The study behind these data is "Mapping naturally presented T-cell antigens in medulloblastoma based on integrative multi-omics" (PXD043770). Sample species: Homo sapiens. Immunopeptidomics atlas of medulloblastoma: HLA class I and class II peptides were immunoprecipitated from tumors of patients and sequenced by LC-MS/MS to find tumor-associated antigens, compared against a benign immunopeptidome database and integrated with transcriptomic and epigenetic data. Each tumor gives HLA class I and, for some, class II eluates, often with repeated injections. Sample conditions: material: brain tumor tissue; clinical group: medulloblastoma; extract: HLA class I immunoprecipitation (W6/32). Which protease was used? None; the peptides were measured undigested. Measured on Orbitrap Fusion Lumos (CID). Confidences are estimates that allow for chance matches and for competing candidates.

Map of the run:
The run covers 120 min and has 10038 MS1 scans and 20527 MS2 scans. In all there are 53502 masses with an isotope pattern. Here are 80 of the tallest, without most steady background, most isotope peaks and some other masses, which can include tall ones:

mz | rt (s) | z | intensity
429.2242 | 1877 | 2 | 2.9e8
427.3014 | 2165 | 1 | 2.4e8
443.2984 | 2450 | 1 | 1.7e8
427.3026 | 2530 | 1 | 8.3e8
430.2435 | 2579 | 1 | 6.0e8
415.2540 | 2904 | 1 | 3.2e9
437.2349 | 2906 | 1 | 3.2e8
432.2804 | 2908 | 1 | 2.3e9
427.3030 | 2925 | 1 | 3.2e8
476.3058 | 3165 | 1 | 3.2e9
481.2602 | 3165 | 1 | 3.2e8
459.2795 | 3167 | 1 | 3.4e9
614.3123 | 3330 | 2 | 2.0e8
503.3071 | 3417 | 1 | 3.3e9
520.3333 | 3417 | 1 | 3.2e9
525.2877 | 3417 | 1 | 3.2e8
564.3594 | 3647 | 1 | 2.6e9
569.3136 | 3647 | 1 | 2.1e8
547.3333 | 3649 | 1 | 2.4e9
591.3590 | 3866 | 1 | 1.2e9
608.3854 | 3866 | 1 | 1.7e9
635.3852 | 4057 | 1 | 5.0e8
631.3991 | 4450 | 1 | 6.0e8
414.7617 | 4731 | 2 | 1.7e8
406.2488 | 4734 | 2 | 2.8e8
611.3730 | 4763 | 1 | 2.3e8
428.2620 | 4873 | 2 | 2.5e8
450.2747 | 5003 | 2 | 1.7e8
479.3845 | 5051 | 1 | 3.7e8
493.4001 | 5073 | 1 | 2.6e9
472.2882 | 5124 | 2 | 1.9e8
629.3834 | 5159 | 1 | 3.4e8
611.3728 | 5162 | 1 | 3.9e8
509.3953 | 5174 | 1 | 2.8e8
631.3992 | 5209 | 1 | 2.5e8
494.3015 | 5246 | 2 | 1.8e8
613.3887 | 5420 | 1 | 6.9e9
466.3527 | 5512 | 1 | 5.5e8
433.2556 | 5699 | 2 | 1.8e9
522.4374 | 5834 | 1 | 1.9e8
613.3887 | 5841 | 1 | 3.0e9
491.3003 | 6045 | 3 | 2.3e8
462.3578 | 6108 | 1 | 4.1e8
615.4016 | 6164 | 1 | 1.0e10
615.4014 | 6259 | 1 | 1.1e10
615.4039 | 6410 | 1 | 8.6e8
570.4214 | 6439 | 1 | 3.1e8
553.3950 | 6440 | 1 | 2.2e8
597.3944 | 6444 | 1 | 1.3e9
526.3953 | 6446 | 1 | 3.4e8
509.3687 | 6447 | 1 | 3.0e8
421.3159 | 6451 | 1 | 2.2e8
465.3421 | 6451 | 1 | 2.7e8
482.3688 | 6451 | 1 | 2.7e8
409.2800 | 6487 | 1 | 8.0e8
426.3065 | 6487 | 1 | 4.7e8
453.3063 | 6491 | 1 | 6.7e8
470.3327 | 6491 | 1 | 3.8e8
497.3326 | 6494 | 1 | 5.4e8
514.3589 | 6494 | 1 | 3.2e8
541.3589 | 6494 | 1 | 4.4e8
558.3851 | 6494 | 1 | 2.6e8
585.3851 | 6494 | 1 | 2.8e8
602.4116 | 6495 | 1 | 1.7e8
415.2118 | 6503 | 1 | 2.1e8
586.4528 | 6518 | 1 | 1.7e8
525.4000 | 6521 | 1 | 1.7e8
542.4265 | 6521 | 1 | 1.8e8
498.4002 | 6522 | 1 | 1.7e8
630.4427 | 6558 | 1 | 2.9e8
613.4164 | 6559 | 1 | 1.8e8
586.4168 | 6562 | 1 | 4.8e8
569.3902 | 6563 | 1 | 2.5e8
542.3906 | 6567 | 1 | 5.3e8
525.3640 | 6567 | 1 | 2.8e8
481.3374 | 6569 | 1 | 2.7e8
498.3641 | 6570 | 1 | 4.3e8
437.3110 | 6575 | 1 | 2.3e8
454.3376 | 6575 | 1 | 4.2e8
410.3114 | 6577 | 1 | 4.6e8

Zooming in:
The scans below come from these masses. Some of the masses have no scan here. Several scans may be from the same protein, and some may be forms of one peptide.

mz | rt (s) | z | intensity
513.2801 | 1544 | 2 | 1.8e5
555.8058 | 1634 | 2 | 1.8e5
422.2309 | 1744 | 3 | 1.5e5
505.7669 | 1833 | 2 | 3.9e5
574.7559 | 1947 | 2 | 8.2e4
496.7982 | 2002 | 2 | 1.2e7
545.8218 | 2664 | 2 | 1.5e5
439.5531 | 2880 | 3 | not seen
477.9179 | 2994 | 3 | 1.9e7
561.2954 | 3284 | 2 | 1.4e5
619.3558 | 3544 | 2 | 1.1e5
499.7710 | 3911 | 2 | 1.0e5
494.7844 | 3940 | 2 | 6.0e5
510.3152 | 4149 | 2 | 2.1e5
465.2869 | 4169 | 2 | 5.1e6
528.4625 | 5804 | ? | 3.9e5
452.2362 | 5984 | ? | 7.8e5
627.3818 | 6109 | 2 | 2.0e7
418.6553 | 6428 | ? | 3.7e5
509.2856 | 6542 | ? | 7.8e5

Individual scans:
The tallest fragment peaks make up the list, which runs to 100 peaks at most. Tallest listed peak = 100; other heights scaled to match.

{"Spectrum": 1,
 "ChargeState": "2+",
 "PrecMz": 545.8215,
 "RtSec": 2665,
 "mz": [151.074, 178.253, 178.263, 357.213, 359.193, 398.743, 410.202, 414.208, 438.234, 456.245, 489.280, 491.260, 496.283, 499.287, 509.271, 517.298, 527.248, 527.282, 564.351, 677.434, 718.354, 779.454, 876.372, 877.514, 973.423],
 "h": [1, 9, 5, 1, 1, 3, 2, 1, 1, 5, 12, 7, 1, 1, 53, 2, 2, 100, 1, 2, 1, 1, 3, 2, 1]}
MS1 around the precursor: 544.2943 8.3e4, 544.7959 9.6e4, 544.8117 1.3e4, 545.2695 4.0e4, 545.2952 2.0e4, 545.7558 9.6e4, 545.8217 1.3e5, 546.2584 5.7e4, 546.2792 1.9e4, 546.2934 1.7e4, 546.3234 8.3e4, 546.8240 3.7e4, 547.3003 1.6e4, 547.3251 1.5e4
Peak labels:
y4+ 564.351
y5+ +I 677.434
y7+ +AE 877.514
b4+ 414.208
b7++ +IIR 398.743
b7-NH3+ 779.454
Rank 1: GRAEIIRYI (90%)
Source protein: Hematopoietic prostaglandin D synthase (HPGDS, O60760)

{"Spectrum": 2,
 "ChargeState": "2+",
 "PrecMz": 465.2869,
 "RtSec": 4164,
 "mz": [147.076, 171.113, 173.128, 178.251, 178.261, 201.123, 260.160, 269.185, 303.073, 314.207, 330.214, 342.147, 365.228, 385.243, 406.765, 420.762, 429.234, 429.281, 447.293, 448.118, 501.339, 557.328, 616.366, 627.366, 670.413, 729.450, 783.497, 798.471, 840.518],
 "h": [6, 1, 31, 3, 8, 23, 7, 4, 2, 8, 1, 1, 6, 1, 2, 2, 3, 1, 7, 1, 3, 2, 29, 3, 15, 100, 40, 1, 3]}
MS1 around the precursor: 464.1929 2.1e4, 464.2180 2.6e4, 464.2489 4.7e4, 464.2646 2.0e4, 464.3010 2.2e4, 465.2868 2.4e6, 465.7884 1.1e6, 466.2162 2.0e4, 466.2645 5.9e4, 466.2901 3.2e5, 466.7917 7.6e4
Peak labels:
y2+ +GA 147.076
y3+ +I 260.160
y5+ +KI 501.339
y6+ +D 616.366
y7+ +L 729.450
y7++ 365.228
b2+ +SL 201.123
b3+ +L 314.207
b4+ +D 429.234
b5+ +K 557.328
b6+ +I 670.413
b7+ +I 783.497
b8+ +G 840.518
b8++ 420.762
a2+ 173.128
int(IG) 171.113
Rank 1: SLLDKIIGA (99%)
Source protein: Caveolae-associated protein 1 (CAVIN1, Q6NZI2)

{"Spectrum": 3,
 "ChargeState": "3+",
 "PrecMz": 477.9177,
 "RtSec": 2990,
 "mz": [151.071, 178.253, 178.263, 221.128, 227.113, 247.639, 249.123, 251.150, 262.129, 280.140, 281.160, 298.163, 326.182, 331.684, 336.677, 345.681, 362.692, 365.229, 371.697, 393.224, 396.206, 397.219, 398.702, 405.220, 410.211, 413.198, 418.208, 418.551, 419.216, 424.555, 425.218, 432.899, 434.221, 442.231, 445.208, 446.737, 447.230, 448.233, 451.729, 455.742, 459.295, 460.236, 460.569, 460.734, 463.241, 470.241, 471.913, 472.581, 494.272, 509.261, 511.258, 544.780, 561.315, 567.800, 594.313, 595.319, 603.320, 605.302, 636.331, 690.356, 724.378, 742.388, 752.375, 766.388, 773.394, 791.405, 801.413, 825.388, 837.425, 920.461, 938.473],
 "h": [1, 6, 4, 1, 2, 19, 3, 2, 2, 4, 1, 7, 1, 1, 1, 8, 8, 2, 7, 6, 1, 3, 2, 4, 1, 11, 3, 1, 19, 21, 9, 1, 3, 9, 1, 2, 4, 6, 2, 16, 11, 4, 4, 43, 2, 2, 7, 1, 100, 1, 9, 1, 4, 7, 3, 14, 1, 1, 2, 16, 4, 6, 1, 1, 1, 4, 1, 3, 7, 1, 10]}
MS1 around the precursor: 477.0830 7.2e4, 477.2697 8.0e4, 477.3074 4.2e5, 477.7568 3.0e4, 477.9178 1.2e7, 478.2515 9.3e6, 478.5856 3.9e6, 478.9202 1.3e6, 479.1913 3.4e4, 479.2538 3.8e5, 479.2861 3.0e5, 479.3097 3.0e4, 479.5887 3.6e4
Peak labels:
y3+ +HQI 397.219
y4+ +P 494.272
y4++ 247.639
y6+ +TF 742.388
y6++ 371.697
b6+ 690.356
b6++ 345.681
b7+ +T 791.405
b7++ 396.206
b8+ +F 938.473
y6-H2O+ 724.378
y6-H2O++ 362.692
b6-H2O++ 336.677
b7-H2O+ 773.394
b8-H2O+ 920.461
b8-H2O++ 460.734
b9-H2O++ 509.261
parent-H2O+++ 471.913
int(TF-CO) 221.128
int(TF) 249.123
Rank 1: HNIEPVTFPHQI (90%)
Source protein: Transcription initiation factor TFIID subunit 3 (TAF3, Q5VWG9)
Further peaks fit a co-eluting peptide: AAHLPAEFTPAVHA (3+, m/z 477.92): y2+ 227.113, b3+ 280.140, y3+ 326.182, b4+ 393.224, b6+ 561.315, y6+ 595.319, b8+ 837.425

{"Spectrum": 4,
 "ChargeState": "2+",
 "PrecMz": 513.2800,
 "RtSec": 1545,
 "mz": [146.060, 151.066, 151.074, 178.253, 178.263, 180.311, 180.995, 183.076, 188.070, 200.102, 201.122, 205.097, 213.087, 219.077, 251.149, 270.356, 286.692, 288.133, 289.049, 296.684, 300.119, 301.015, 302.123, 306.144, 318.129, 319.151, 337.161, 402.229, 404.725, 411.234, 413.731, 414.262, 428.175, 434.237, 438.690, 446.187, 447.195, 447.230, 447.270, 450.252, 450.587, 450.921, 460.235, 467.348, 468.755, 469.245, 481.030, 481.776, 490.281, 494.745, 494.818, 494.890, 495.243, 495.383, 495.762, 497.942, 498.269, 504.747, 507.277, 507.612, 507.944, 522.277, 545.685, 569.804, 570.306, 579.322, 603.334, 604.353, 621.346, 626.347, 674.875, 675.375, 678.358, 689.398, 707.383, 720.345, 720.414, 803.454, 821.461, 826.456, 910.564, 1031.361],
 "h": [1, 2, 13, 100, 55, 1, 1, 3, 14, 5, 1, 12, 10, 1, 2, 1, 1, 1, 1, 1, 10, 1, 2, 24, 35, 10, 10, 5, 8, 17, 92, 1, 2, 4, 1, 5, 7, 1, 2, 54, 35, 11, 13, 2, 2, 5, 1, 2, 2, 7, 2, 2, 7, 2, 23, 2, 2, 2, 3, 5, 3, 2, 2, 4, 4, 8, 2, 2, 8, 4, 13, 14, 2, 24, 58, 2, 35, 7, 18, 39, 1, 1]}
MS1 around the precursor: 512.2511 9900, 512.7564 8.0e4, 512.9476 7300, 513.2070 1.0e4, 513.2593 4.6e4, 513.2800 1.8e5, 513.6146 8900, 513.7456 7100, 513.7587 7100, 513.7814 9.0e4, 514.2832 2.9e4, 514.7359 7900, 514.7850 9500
Peak labels:
y1+ +W 205.097
y2+ +T 306.144
y6+ 689.398
y7+ +H 826.456
y7++ 413.731
b2+ +AQ 200.102
b3+ +H 337.161
b5+ +GK 522.277
b6+ +V 621.346
b7+ +V 720.414
b8+ +T 821.461
b8++ 411.234
y2-H2O+ 288.133
y7-H2O++ 404.725
y8-H2O++ 468.755
y8-NH3++ 469.245
b2-NH3+ 183.076
b3-H2O+ 319.151
b6-H2O+ 603.334
b8-H2O+ 803.454
b8-H2O++ 402.229
Rank 1: AQHGKVVTW (99%)
Source protein: von Willebrand factor (VWF, P04275)

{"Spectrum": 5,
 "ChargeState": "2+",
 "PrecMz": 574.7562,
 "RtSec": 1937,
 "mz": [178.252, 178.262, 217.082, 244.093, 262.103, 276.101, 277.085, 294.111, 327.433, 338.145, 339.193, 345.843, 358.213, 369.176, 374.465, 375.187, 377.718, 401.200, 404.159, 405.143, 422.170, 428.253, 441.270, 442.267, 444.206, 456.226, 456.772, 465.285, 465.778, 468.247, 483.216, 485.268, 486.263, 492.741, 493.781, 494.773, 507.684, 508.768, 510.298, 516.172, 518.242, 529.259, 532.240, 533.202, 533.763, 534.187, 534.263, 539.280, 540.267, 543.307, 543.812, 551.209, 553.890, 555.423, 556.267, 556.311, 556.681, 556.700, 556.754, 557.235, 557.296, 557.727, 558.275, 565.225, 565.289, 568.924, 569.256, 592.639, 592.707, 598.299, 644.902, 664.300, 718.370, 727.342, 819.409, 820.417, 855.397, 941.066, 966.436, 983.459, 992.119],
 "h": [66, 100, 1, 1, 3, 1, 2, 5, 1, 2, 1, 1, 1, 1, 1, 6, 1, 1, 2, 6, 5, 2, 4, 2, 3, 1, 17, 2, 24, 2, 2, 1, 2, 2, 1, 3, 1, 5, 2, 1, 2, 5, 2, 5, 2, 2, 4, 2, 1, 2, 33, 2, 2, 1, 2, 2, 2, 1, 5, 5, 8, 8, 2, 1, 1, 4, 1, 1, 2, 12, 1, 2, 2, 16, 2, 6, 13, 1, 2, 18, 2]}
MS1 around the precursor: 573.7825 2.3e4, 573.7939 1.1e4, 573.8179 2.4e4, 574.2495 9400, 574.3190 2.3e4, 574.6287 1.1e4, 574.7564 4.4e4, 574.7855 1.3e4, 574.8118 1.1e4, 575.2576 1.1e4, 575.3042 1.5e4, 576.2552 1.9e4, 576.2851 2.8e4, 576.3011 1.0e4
Peak labels:
y2+ +QM[+15.9949] 294.111
y3+ +Q 422.170
y4+ +E 551.209
y5+ +L 664.300
b3+ +AEH 338.145
b5+ +FL 598.299
b6+ +E 727.342
b7+ +Q 855.397
b8+ +Q 983.459
y2-H2O+ 276.101
y2-NH3+ 277.085
y3-H2O+ 404.159
y3-NH3+ 405.143
y4-H2O+ 533.202
y4-NH3+ 534.187
b8-NH3+ 966.436
Rank 1: AEHFLEQQM[+15.9949] (99%)
Source protein: T-complex protein 1 subunit gamma (CCT3, P49368)

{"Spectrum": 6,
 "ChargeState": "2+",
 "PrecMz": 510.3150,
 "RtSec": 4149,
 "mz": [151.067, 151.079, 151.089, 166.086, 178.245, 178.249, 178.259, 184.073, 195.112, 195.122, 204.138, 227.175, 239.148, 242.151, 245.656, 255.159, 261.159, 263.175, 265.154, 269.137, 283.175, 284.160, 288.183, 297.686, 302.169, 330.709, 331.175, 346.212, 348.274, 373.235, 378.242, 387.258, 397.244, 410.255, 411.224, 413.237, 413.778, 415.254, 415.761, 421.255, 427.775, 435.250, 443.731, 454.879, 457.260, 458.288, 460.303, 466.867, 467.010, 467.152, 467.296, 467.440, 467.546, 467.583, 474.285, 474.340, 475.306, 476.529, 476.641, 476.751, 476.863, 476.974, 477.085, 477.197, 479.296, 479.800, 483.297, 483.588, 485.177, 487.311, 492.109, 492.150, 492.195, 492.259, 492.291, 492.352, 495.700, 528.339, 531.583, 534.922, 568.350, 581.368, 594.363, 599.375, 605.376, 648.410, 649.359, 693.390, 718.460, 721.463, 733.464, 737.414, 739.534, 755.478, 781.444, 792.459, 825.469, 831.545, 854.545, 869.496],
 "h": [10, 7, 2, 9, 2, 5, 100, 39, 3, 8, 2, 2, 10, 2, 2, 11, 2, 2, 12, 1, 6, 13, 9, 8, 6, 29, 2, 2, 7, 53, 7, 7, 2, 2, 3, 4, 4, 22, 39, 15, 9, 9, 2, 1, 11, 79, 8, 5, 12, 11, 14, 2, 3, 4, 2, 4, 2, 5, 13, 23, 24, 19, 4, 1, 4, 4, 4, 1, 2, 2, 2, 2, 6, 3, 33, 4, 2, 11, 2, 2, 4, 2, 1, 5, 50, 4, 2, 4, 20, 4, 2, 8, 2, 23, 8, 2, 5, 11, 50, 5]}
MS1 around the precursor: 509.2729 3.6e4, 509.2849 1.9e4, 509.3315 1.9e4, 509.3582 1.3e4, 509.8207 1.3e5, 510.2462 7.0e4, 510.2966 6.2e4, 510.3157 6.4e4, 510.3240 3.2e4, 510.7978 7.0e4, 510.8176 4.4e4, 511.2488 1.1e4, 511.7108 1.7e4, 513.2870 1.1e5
Peak labels:
y1+ +F 166.086
y2+ +V 265.154
y3+ +R 421.255
y4+ +A 492.291
y5+ +L 605.376
y6+ +I 718.460
y7+ +L 831.545
b3+ +TSL 302.169
b4+ +I 415.254
b5+ +L 528.339
b6+ +A 599.375
b7+ +R 755.478
b7++ 378.242
b8+ +V 854.545
b8++ 427.775
y4-H2O+ 474.285
b3-H2O+ 284.160
b4-H2O+ 397.244
b6-H2O+ 581.368
a4+ 387.258
Rank 1: TSLILARVF (99%)
Source protein: Necdin (NDN, Q99608)

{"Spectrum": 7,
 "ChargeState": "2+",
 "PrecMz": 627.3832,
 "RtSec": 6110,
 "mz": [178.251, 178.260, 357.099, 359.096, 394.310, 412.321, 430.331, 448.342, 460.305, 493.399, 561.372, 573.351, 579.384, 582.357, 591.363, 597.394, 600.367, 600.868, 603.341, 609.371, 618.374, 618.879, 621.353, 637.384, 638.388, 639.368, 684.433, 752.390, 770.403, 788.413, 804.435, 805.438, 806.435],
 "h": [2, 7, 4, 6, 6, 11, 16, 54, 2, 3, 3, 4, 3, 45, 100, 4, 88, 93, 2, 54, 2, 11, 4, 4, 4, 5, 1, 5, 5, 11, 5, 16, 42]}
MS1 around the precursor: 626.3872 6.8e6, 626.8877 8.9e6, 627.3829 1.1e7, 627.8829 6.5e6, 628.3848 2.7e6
Peak labels: nothing assigned
Rank 1: no peptide assigned

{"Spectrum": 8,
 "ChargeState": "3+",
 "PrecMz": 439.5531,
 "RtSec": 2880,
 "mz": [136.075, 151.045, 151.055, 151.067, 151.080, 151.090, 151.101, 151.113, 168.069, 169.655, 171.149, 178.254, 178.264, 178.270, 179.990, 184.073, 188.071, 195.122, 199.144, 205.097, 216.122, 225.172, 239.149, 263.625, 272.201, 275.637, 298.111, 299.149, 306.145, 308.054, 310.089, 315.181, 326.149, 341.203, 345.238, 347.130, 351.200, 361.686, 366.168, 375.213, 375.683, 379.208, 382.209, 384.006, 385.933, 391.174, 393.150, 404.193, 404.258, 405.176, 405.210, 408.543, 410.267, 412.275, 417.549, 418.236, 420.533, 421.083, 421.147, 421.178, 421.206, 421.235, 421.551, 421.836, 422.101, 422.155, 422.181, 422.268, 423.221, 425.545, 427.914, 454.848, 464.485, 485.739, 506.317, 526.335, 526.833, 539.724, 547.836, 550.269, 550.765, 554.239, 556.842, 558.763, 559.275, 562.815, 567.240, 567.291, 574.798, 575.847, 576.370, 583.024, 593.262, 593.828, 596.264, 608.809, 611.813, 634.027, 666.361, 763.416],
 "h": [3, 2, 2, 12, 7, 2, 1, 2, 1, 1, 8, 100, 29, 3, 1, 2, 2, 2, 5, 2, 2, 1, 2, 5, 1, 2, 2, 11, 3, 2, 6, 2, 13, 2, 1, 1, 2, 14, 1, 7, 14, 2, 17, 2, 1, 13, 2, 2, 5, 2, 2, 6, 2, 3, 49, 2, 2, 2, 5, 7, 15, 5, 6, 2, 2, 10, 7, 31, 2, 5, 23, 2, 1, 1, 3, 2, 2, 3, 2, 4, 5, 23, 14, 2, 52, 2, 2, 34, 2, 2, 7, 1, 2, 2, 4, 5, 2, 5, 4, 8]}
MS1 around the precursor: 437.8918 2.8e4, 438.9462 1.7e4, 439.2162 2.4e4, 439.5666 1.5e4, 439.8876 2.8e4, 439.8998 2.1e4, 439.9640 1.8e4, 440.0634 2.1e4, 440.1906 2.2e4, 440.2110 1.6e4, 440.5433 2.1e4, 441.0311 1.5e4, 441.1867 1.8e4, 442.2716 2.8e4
Peak labels:
y4+ 567.291
y5+ +V 666.361
y6+ +P 763.416
y6++ 382.209
b3+ +RSM[+15.9949] 391.174
b4+ +Y 554.239
b5++ +P 326.149
b6++ +V 375.683
y4-NH3+ 550.269
y4-NH3++ 275.637
Imm-Y 136.075
Rank 1: RSM[+15.9949]YPVWKSF (90%)
Source protein: F-BAR and double SH3 domains protein 2 (FCHSD2, O94868)

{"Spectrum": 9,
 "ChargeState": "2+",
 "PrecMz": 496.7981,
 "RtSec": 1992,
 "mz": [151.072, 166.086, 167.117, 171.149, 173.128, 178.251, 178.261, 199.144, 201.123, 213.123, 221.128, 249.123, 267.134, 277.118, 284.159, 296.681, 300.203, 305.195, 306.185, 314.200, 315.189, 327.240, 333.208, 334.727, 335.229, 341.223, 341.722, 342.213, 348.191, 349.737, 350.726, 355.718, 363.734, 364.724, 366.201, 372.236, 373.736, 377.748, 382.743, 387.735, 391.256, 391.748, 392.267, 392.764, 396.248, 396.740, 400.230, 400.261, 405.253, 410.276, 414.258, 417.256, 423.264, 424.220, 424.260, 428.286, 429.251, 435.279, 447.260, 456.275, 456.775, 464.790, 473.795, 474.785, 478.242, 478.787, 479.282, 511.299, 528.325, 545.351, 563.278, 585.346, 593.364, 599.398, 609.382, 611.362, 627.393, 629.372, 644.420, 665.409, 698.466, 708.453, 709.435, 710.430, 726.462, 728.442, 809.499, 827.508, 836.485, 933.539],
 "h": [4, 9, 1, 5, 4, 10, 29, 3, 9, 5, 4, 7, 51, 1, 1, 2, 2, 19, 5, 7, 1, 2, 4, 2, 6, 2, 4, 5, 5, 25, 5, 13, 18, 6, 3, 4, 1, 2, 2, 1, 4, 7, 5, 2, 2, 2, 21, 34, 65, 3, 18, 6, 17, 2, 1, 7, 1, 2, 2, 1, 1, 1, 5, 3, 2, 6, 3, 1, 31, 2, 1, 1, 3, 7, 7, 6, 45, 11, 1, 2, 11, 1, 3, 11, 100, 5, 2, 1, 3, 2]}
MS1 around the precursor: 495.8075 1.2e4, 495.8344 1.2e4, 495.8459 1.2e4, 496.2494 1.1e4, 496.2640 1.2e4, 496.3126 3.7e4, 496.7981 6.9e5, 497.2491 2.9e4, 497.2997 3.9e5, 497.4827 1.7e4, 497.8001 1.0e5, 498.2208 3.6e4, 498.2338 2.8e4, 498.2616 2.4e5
Peak labels:
y1+ +F 166.086
y2+ +T 267.134
y3+ +V 366.201
y5+ +KV 593.364
y8+ +SGV 836.485
b4+ 400.230
b5+ +K 528.325
b6+ +V 627.393
b6++ 314.200
b7+ +V 726.462
b7++ 363.734
b8+ +T 827.508
b8++ 414.258
y2-H2O+ 249.123
y3-H2O+ 348.191
y4-H2O+ 447.260
b5-NH3+ 511.299
b6-H2O+ 609.382
b6-H2O++ 305.195
b7-H2O+ 708.453
b7-NH3+ 709.435
b8-H2O+ 809.499
b8-H2O++ 405.253
a4+ 372.236
a6+ 599.398
a7+ 698.466
int(VV-CO) 171.149
int(VT-CO) 173.128
int(VV) 199.144
int(VT) 201.123
int(VKV) 327.240
int(KVVT) 428.286
Rank 1: RSGVKVVTF (99%)
Source protein: Complement C1q subcomponent subunit C (C1QC, P02747)

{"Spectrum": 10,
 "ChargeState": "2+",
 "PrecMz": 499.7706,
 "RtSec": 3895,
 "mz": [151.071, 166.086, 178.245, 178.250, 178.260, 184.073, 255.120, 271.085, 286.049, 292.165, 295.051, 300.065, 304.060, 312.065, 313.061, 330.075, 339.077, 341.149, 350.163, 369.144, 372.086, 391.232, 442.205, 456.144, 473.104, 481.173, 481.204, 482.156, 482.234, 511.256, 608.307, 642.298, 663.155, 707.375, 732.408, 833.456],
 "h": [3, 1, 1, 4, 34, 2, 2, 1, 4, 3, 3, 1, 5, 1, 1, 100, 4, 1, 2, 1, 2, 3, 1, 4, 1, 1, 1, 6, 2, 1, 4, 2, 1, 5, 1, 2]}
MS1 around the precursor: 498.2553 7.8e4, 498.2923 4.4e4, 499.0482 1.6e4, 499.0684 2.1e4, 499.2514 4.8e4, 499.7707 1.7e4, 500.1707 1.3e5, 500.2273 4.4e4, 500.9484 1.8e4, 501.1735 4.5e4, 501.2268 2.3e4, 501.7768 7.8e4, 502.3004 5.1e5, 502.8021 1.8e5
Peak labels:
y1+ +F 166.086
y4+ +PFT 511.256
y5+ +P 608.307
y6+ +V 707.375
b2+ +YK 292.165
b3+ +V 391.232
b6+ +PPF 732.408
b7+ +T 833.456
Rank 1: YKVPPFTF (90%)
Source protein: Caveolae-associated protein 1 (CAVIN1, Q6NZI2)

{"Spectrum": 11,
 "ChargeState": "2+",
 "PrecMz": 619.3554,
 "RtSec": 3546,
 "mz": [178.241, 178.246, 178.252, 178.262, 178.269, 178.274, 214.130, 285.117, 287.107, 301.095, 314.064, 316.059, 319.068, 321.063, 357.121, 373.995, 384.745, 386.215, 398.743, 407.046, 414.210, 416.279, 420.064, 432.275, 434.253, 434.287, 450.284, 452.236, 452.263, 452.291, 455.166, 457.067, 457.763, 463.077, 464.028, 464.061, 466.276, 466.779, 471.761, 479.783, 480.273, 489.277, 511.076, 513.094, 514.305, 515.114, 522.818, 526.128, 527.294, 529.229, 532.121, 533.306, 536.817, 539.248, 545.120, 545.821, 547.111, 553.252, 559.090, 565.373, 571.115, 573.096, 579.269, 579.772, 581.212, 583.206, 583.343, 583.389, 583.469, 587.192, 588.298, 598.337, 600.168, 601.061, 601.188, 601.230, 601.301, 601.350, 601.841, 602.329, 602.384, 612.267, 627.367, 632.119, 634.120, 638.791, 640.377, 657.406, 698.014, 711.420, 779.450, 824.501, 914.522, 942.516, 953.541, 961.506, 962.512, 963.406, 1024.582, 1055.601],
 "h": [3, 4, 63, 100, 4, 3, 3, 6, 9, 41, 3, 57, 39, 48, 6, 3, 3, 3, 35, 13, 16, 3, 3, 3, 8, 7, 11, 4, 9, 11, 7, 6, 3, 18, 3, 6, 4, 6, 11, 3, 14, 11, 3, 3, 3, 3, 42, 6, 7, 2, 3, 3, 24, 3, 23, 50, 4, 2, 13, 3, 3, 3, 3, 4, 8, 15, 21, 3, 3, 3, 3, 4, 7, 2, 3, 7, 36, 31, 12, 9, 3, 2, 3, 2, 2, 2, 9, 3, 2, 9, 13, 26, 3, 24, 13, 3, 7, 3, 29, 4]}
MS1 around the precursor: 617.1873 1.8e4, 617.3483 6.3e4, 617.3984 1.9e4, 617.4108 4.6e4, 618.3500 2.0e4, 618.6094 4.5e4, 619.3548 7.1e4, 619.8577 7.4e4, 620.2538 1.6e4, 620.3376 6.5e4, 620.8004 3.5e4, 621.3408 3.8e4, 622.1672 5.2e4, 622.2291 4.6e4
Relative to scan 1, this peptide measures about 147.07 Da heavier. Recurring here: scan 1's b4+ and b7++. Shifted by that mass: that scan's y4+ to 711.420 (y5+ here), y5+ to 824.501 (y6+ here), y7+ to 1024.582 (y8+ here).
Peak labels:
y4+ 598.337
y5+ +I 711.420
y6+ +I 824.501
y7+ +E 953.541
y8+ +A 1024.582
b2+ +GR 214.130
b4+ +AE 414.210
b5+ +I 527.294
b6+ +I 640.377
b7++ +R 398.743
b8++ +Y 480.273
b9++ +I 536.817
b7-NH3+ 779.450
b8-NH3+ 942.516
b8-NH3++ 471.761
b9-NH3+ 1055.601
a4+ 386.215
Rank 1: GRAEIIRYIF (99%)
Source protein: Hematopoietic prostaglandin D synthase (HPGDS, O60760)

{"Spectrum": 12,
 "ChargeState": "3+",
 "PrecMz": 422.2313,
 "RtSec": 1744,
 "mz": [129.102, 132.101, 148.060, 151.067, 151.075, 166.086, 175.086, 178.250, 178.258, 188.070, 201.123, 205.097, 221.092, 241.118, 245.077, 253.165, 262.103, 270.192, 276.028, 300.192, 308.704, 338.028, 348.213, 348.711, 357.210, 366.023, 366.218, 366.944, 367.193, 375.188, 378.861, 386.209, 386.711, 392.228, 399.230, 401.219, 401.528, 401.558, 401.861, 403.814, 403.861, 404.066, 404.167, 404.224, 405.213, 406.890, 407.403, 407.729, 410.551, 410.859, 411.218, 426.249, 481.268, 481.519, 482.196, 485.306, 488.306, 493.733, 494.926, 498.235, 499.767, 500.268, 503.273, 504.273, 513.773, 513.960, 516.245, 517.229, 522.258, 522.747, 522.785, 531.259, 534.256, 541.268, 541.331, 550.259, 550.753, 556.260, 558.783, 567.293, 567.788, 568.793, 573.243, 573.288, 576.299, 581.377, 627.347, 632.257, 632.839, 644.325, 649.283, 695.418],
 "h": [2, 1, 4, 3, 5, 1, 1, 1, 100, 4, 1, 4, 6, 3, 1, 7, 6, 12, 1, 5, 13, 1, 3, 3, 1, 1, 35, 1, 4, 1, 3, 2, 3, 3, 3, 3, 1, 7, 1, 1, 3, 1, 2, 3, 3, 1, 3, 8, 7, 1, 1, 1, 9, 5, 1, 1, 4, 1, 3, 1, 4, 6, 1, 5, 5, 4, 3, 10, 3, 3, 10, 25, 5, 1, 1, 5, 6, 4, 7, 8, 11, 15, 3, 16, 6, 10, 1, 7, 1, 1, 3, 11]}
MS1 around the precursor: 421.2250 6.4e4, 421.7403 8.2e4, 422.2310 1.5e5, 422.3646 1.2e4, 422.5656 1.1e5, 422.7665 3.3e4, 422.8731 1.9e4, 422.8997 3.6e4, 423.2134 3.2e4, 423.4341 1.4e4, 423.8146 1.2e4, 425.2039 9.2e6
Peak labels:
y1+ +L 132.101
y4+ +KVE 488.306
y5++ +K 308.704
y6++ +D 366.218
y8++ +FE 504.273
y9++ +E 568.793
b3+ +KEF 405.213
b4+ +E 534.256
b5+ +D 649.283
b9++ 567.293
y5-NH3++ 300.192
y6-H2O++ 357.210
b2-NH3+ 241.118
b4-H2O+ 516.245
b4-NH3+ 517.229
b5-NH3+ 632.257
b9-NH3++ 558.783
parent++ 632.839
int(KKVE) 485.306
Rank 1: KEFEDKKVEL (99%)
Source protein: Sin3 histone deacetylase corepressor complex component SDS3 (SUDS3, Q9H7L9)

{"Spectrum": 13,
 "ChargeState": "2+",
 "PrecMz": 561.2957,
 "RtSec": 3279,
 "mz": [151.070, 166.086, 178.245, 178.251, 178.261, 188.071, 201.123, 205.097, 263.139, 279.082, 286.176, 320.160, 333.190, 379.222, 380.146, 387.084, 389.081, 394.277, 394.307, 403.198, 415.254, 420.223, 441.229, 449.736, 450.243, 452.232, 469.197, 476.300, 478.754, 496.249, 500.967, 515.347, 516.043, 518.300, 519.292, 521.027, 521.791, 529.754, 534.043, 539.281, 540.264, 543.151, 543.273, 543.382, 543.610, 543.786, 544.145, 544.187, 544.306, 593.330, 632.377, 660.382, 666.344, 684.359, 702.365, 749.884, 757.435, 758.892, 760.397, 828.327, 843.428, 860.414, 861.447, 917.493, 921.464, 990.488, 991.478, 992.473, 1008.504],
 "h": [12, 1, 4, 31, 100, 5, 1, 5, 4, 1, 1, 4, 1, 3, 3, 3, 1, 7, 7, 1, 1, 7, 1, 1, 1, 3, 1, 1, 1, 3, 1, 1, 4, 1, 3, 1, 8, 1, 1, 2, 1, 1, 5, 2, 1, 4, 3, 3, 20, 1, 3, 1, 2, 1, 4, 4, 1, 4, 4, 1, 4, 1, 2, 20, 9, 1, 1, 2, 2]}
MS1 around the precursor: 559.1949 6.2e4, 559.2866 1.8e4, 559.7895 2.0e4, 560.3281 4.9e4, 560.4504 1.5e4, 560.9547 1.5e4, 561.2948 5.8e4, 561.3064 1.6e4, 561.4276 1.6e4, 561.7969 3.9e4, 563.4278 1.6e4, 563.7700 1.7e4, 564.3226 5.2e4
Peak labels:
y1+ +W 205.097
y2+ +K 333.190
y3+ +S 420.223
y4+ +V 519.292
y5+ +L 632.377
y8+ +SSD 921.464
y9+ +S 1008.504
b2+ +IS 201.123
b7+ 702.365
b9+ +SK 917.493
y3-NH3+ 403.198
y8-H2O++ 452.232
y9-H2O+ 990.488
y9-NH3+ 991.478
b7-H2O+ 684.359
b9-H2O++ 450.243
Rank 1: ISSSDLVSKW (99%)
Source protein: Vacuolar protein sorting-associated protein 4B (VPS4B, O75351)

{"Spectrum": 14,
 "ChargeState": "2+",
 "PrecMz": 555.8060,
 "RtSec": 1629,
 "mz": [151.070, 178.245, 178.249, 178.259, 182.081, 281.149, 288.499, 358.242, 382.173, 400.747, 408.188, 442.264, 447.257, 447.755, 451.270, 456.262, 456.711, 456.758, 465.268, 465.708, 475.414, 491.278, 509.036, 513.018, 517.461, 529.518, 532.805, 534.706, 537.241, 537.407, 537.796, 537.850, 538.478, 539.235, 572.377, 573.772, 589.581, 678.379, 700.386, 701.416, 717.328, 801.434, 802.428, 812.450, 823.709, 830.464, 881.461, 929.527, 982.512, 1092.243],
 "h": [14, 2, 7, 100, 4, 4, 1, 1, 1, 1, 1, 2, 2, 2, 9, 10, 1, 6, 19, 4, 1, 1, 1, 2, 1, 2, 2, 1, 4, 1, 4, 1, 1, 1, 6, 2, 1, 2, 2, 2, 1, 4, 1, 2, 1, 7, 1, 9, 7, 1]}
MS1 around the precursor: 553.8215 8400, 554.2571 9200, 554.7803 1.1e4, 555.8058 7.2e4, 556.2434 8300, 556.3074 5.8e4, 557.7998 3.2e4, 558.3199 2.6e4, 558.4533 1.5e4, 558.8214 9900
Peak labels:
y1+ +Y 182.081
y2+ +V 281.149
y4+ +EE 539.235
y7+ +KTI 881.461
y8+ +T 982.512
b3+ +KTK 358.242
b5+ +TI 572.377
b6+ +E 701.416
b7+ +E 830.464
b8+ +V 929.527
b8++ 465.268
b4-NH3+ 442.264
b7-H2O+ 812.450
b8-H2O++ 456.262
b8-NH3++ 456.758
Rank 1: KTKTIEEVY (99%)
Source protein: Protein NOXP20 (FAM114A1, Q8IWE2)

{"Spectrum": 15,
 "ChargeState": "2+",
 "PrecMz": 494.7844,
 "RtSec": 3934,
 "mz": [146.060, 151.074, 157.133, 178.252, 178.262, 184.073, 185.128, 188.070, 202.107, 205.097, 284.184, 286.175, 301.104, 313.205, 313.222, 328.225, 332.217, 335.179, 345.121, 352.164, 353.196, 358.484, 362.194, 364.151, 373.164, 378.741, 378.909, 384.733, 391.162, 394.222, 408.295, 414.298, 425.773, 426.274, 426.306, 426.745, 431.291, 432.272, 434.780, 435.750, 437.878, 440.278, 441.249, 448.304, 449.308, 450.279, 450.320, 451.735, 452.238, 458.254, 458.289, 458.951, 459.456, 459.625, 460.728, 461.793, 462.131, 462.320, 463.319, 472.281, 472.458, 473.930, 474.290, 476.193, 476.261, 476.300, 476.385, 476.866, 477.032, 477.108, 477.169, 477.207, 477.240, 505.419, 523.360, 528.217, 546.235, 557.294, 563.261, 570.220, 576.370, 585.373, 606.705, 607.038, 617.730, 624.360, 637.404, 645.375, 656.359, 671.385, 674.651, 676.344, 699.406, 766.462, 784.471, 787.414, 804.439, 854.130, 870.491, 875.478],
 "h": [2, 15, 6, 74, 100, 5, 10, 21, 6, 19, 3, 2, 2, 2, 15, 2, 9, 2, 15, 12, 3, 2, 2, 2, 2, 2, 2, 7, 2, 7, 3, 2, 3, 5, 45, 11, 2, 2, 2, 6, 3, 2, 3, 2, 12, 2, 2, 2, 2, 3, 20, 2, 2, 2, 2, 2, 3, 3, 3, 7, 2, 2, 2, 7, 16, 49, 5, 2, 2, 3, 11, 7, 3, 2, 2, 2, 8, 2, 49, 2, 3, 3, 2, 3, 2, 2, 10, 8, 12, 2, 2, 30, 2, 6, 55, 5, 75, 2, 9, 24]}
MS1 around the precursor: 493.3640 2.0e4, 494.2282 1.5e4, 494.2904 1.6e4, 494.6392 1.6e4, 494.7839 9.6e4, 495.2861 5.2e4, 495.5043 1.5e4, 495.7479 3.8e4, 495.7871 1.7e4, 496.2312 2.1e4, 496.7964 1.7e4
Peak labels:
y1+ +W 205.097
y2+ +F 352.164
y4+ +PN 563.261
y5+ +I 676.344
y6+ +K 804.439
y7+ +A 875.478
b2+ +IA 185.128
b3+ +K 313.222
b4+ +I 426.306
b5+ +P 523.360
b6+ +N 637.404
b7+ +F 784.471
y4-NH3+ 546.235
y6-NH3+ 787.414
b4-H2O+ 408.295
b7-H2O+ 766.462
a2+ 157.133
Rank 1: IAKIPNFW (99%)
Source protein: Protein SET (SET, Q01105)

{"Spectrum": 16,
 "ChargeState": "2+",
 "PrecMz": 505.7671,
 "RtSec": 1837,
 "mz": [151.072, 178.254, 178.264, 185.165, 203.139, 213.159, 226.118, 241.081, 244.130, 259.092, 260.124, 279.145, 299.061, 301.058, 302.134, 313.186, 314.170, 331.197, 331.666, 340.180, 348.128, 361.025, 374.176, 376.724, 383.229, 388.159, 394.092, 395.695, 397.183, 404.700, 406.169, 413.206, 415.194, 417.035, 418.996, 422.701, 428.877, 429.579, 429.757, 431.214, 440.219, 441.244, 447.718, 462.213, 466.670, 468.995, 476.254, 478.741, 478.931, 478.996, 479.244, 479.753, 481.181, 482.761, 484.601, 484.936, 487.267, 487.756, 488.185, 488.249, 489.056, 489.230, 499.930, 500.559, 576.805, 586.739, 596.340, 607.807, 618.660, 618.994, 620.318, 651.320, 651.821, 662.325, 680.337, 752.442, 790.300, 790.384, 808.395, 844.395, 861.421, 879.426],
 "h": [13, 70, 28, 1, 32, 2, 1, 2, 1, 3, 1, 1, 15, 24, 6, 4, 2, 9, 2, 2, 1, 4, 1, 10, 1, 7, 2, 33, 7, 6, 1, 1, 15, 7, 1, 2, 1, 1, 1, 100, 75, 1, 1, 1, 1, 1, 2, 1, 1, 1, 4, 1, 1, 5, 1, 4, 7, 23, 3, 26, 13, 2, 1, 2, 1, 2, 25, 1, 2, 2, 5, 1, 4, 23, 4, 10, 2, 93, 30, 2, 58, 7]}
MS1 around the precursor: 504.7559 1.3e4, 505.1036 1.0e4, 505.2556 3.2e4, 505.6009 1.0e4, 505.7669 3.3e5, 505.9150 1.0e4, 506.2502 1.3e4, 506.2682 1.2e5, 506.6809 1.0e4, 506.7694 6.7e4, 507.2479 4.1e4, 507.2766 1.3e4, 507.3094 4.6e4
Peak labels:
y2+ +AL 203.139
y3+ +Q 331.197
y6+ +PPA 596.340
y7+ +R 752.442
y7++ 376.724
y8++ +E 441.244
b2+ +EE 259.092
b3+ +R 415.194
b6+ +PPA 680.337
b7+ +Q 808.395
b7++ 404.700
b8+ +A 879.426
b8++ 440.219
y3-H2O+ 313.186
y3-NH3+ 314.170
b2-H2O+ 241.081
b3-H2O+ 397.183
b6-H2O+ 662.325
b6-H2O++ 331.666
b7-H2O+ 790.384
b7-H2O++ 395.695
b8-H2O+ 861.421
b8-H2O++ 431.214
Rank 1: EERPPAQAL (99%)
Source protein: Microtubule-associated protein 4 (MAP4, P27816)

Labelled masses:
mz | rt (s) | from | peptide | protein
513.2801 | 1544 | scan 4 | AQHGKVVTW | VWF
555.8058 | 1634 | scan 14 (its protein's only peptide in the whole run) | KTKTIEEVY | FAM114A1 (rests on one peptide)
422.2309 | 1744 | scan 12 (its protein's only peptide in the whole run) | KEFEDKKVEL | SUDS3 (rests on one peptide)
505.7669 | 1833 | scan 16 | EERPPAQAL | MAP4
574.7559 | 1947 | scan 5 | AEHFLEQQM[+15.9949] | CCT3
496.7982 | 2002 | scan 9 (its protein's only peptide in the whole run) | RSGVKVVTF | C1QC (rests on one peptide)
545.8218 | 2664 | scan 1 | GRAEIIRYI | HPGDS
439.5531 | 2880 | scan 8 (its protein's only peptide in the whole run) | RSM[+15.9949]YPVWKSF | FCHSD2 (rests on one peptide)
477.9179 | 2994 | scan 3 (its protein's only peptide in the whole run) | HNIEPVTFPHQI | TAF3 (rests on one peptide)
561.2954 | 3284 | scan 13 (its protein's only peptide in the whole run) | ISSSDLVSKW | VPS4B (rests on one peptide)
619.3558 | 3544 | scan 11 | GRAEIIRYIF | HPGDS
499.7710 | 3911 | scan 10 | YKVPPFTF | CAVIN1
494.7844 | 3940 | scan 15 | IAKIPNFW | SET
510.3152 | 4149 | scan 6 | TSLILARVF | NDN
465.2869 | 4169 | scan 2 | SLLDKIIGA | CAVIN1
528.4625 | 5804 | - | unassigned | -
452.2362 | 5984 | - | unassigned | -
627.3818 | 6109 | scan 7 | unassigned | -
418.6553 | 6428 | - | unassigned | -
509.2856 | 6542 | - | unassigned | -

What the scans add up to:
- Scans 1 and 11: 2 peptides of Hematopoietic prostaglandin D synthase (HPGDS, O60760). These scans cover residues 13-22 of its 199 residues.
- Scans 2 and 10: 2 peptides of Caveolae-associated protein 1 (CAVIN1, Q6NZI2). These scans cover residues 56-64 and 316-323 of its 390 residues.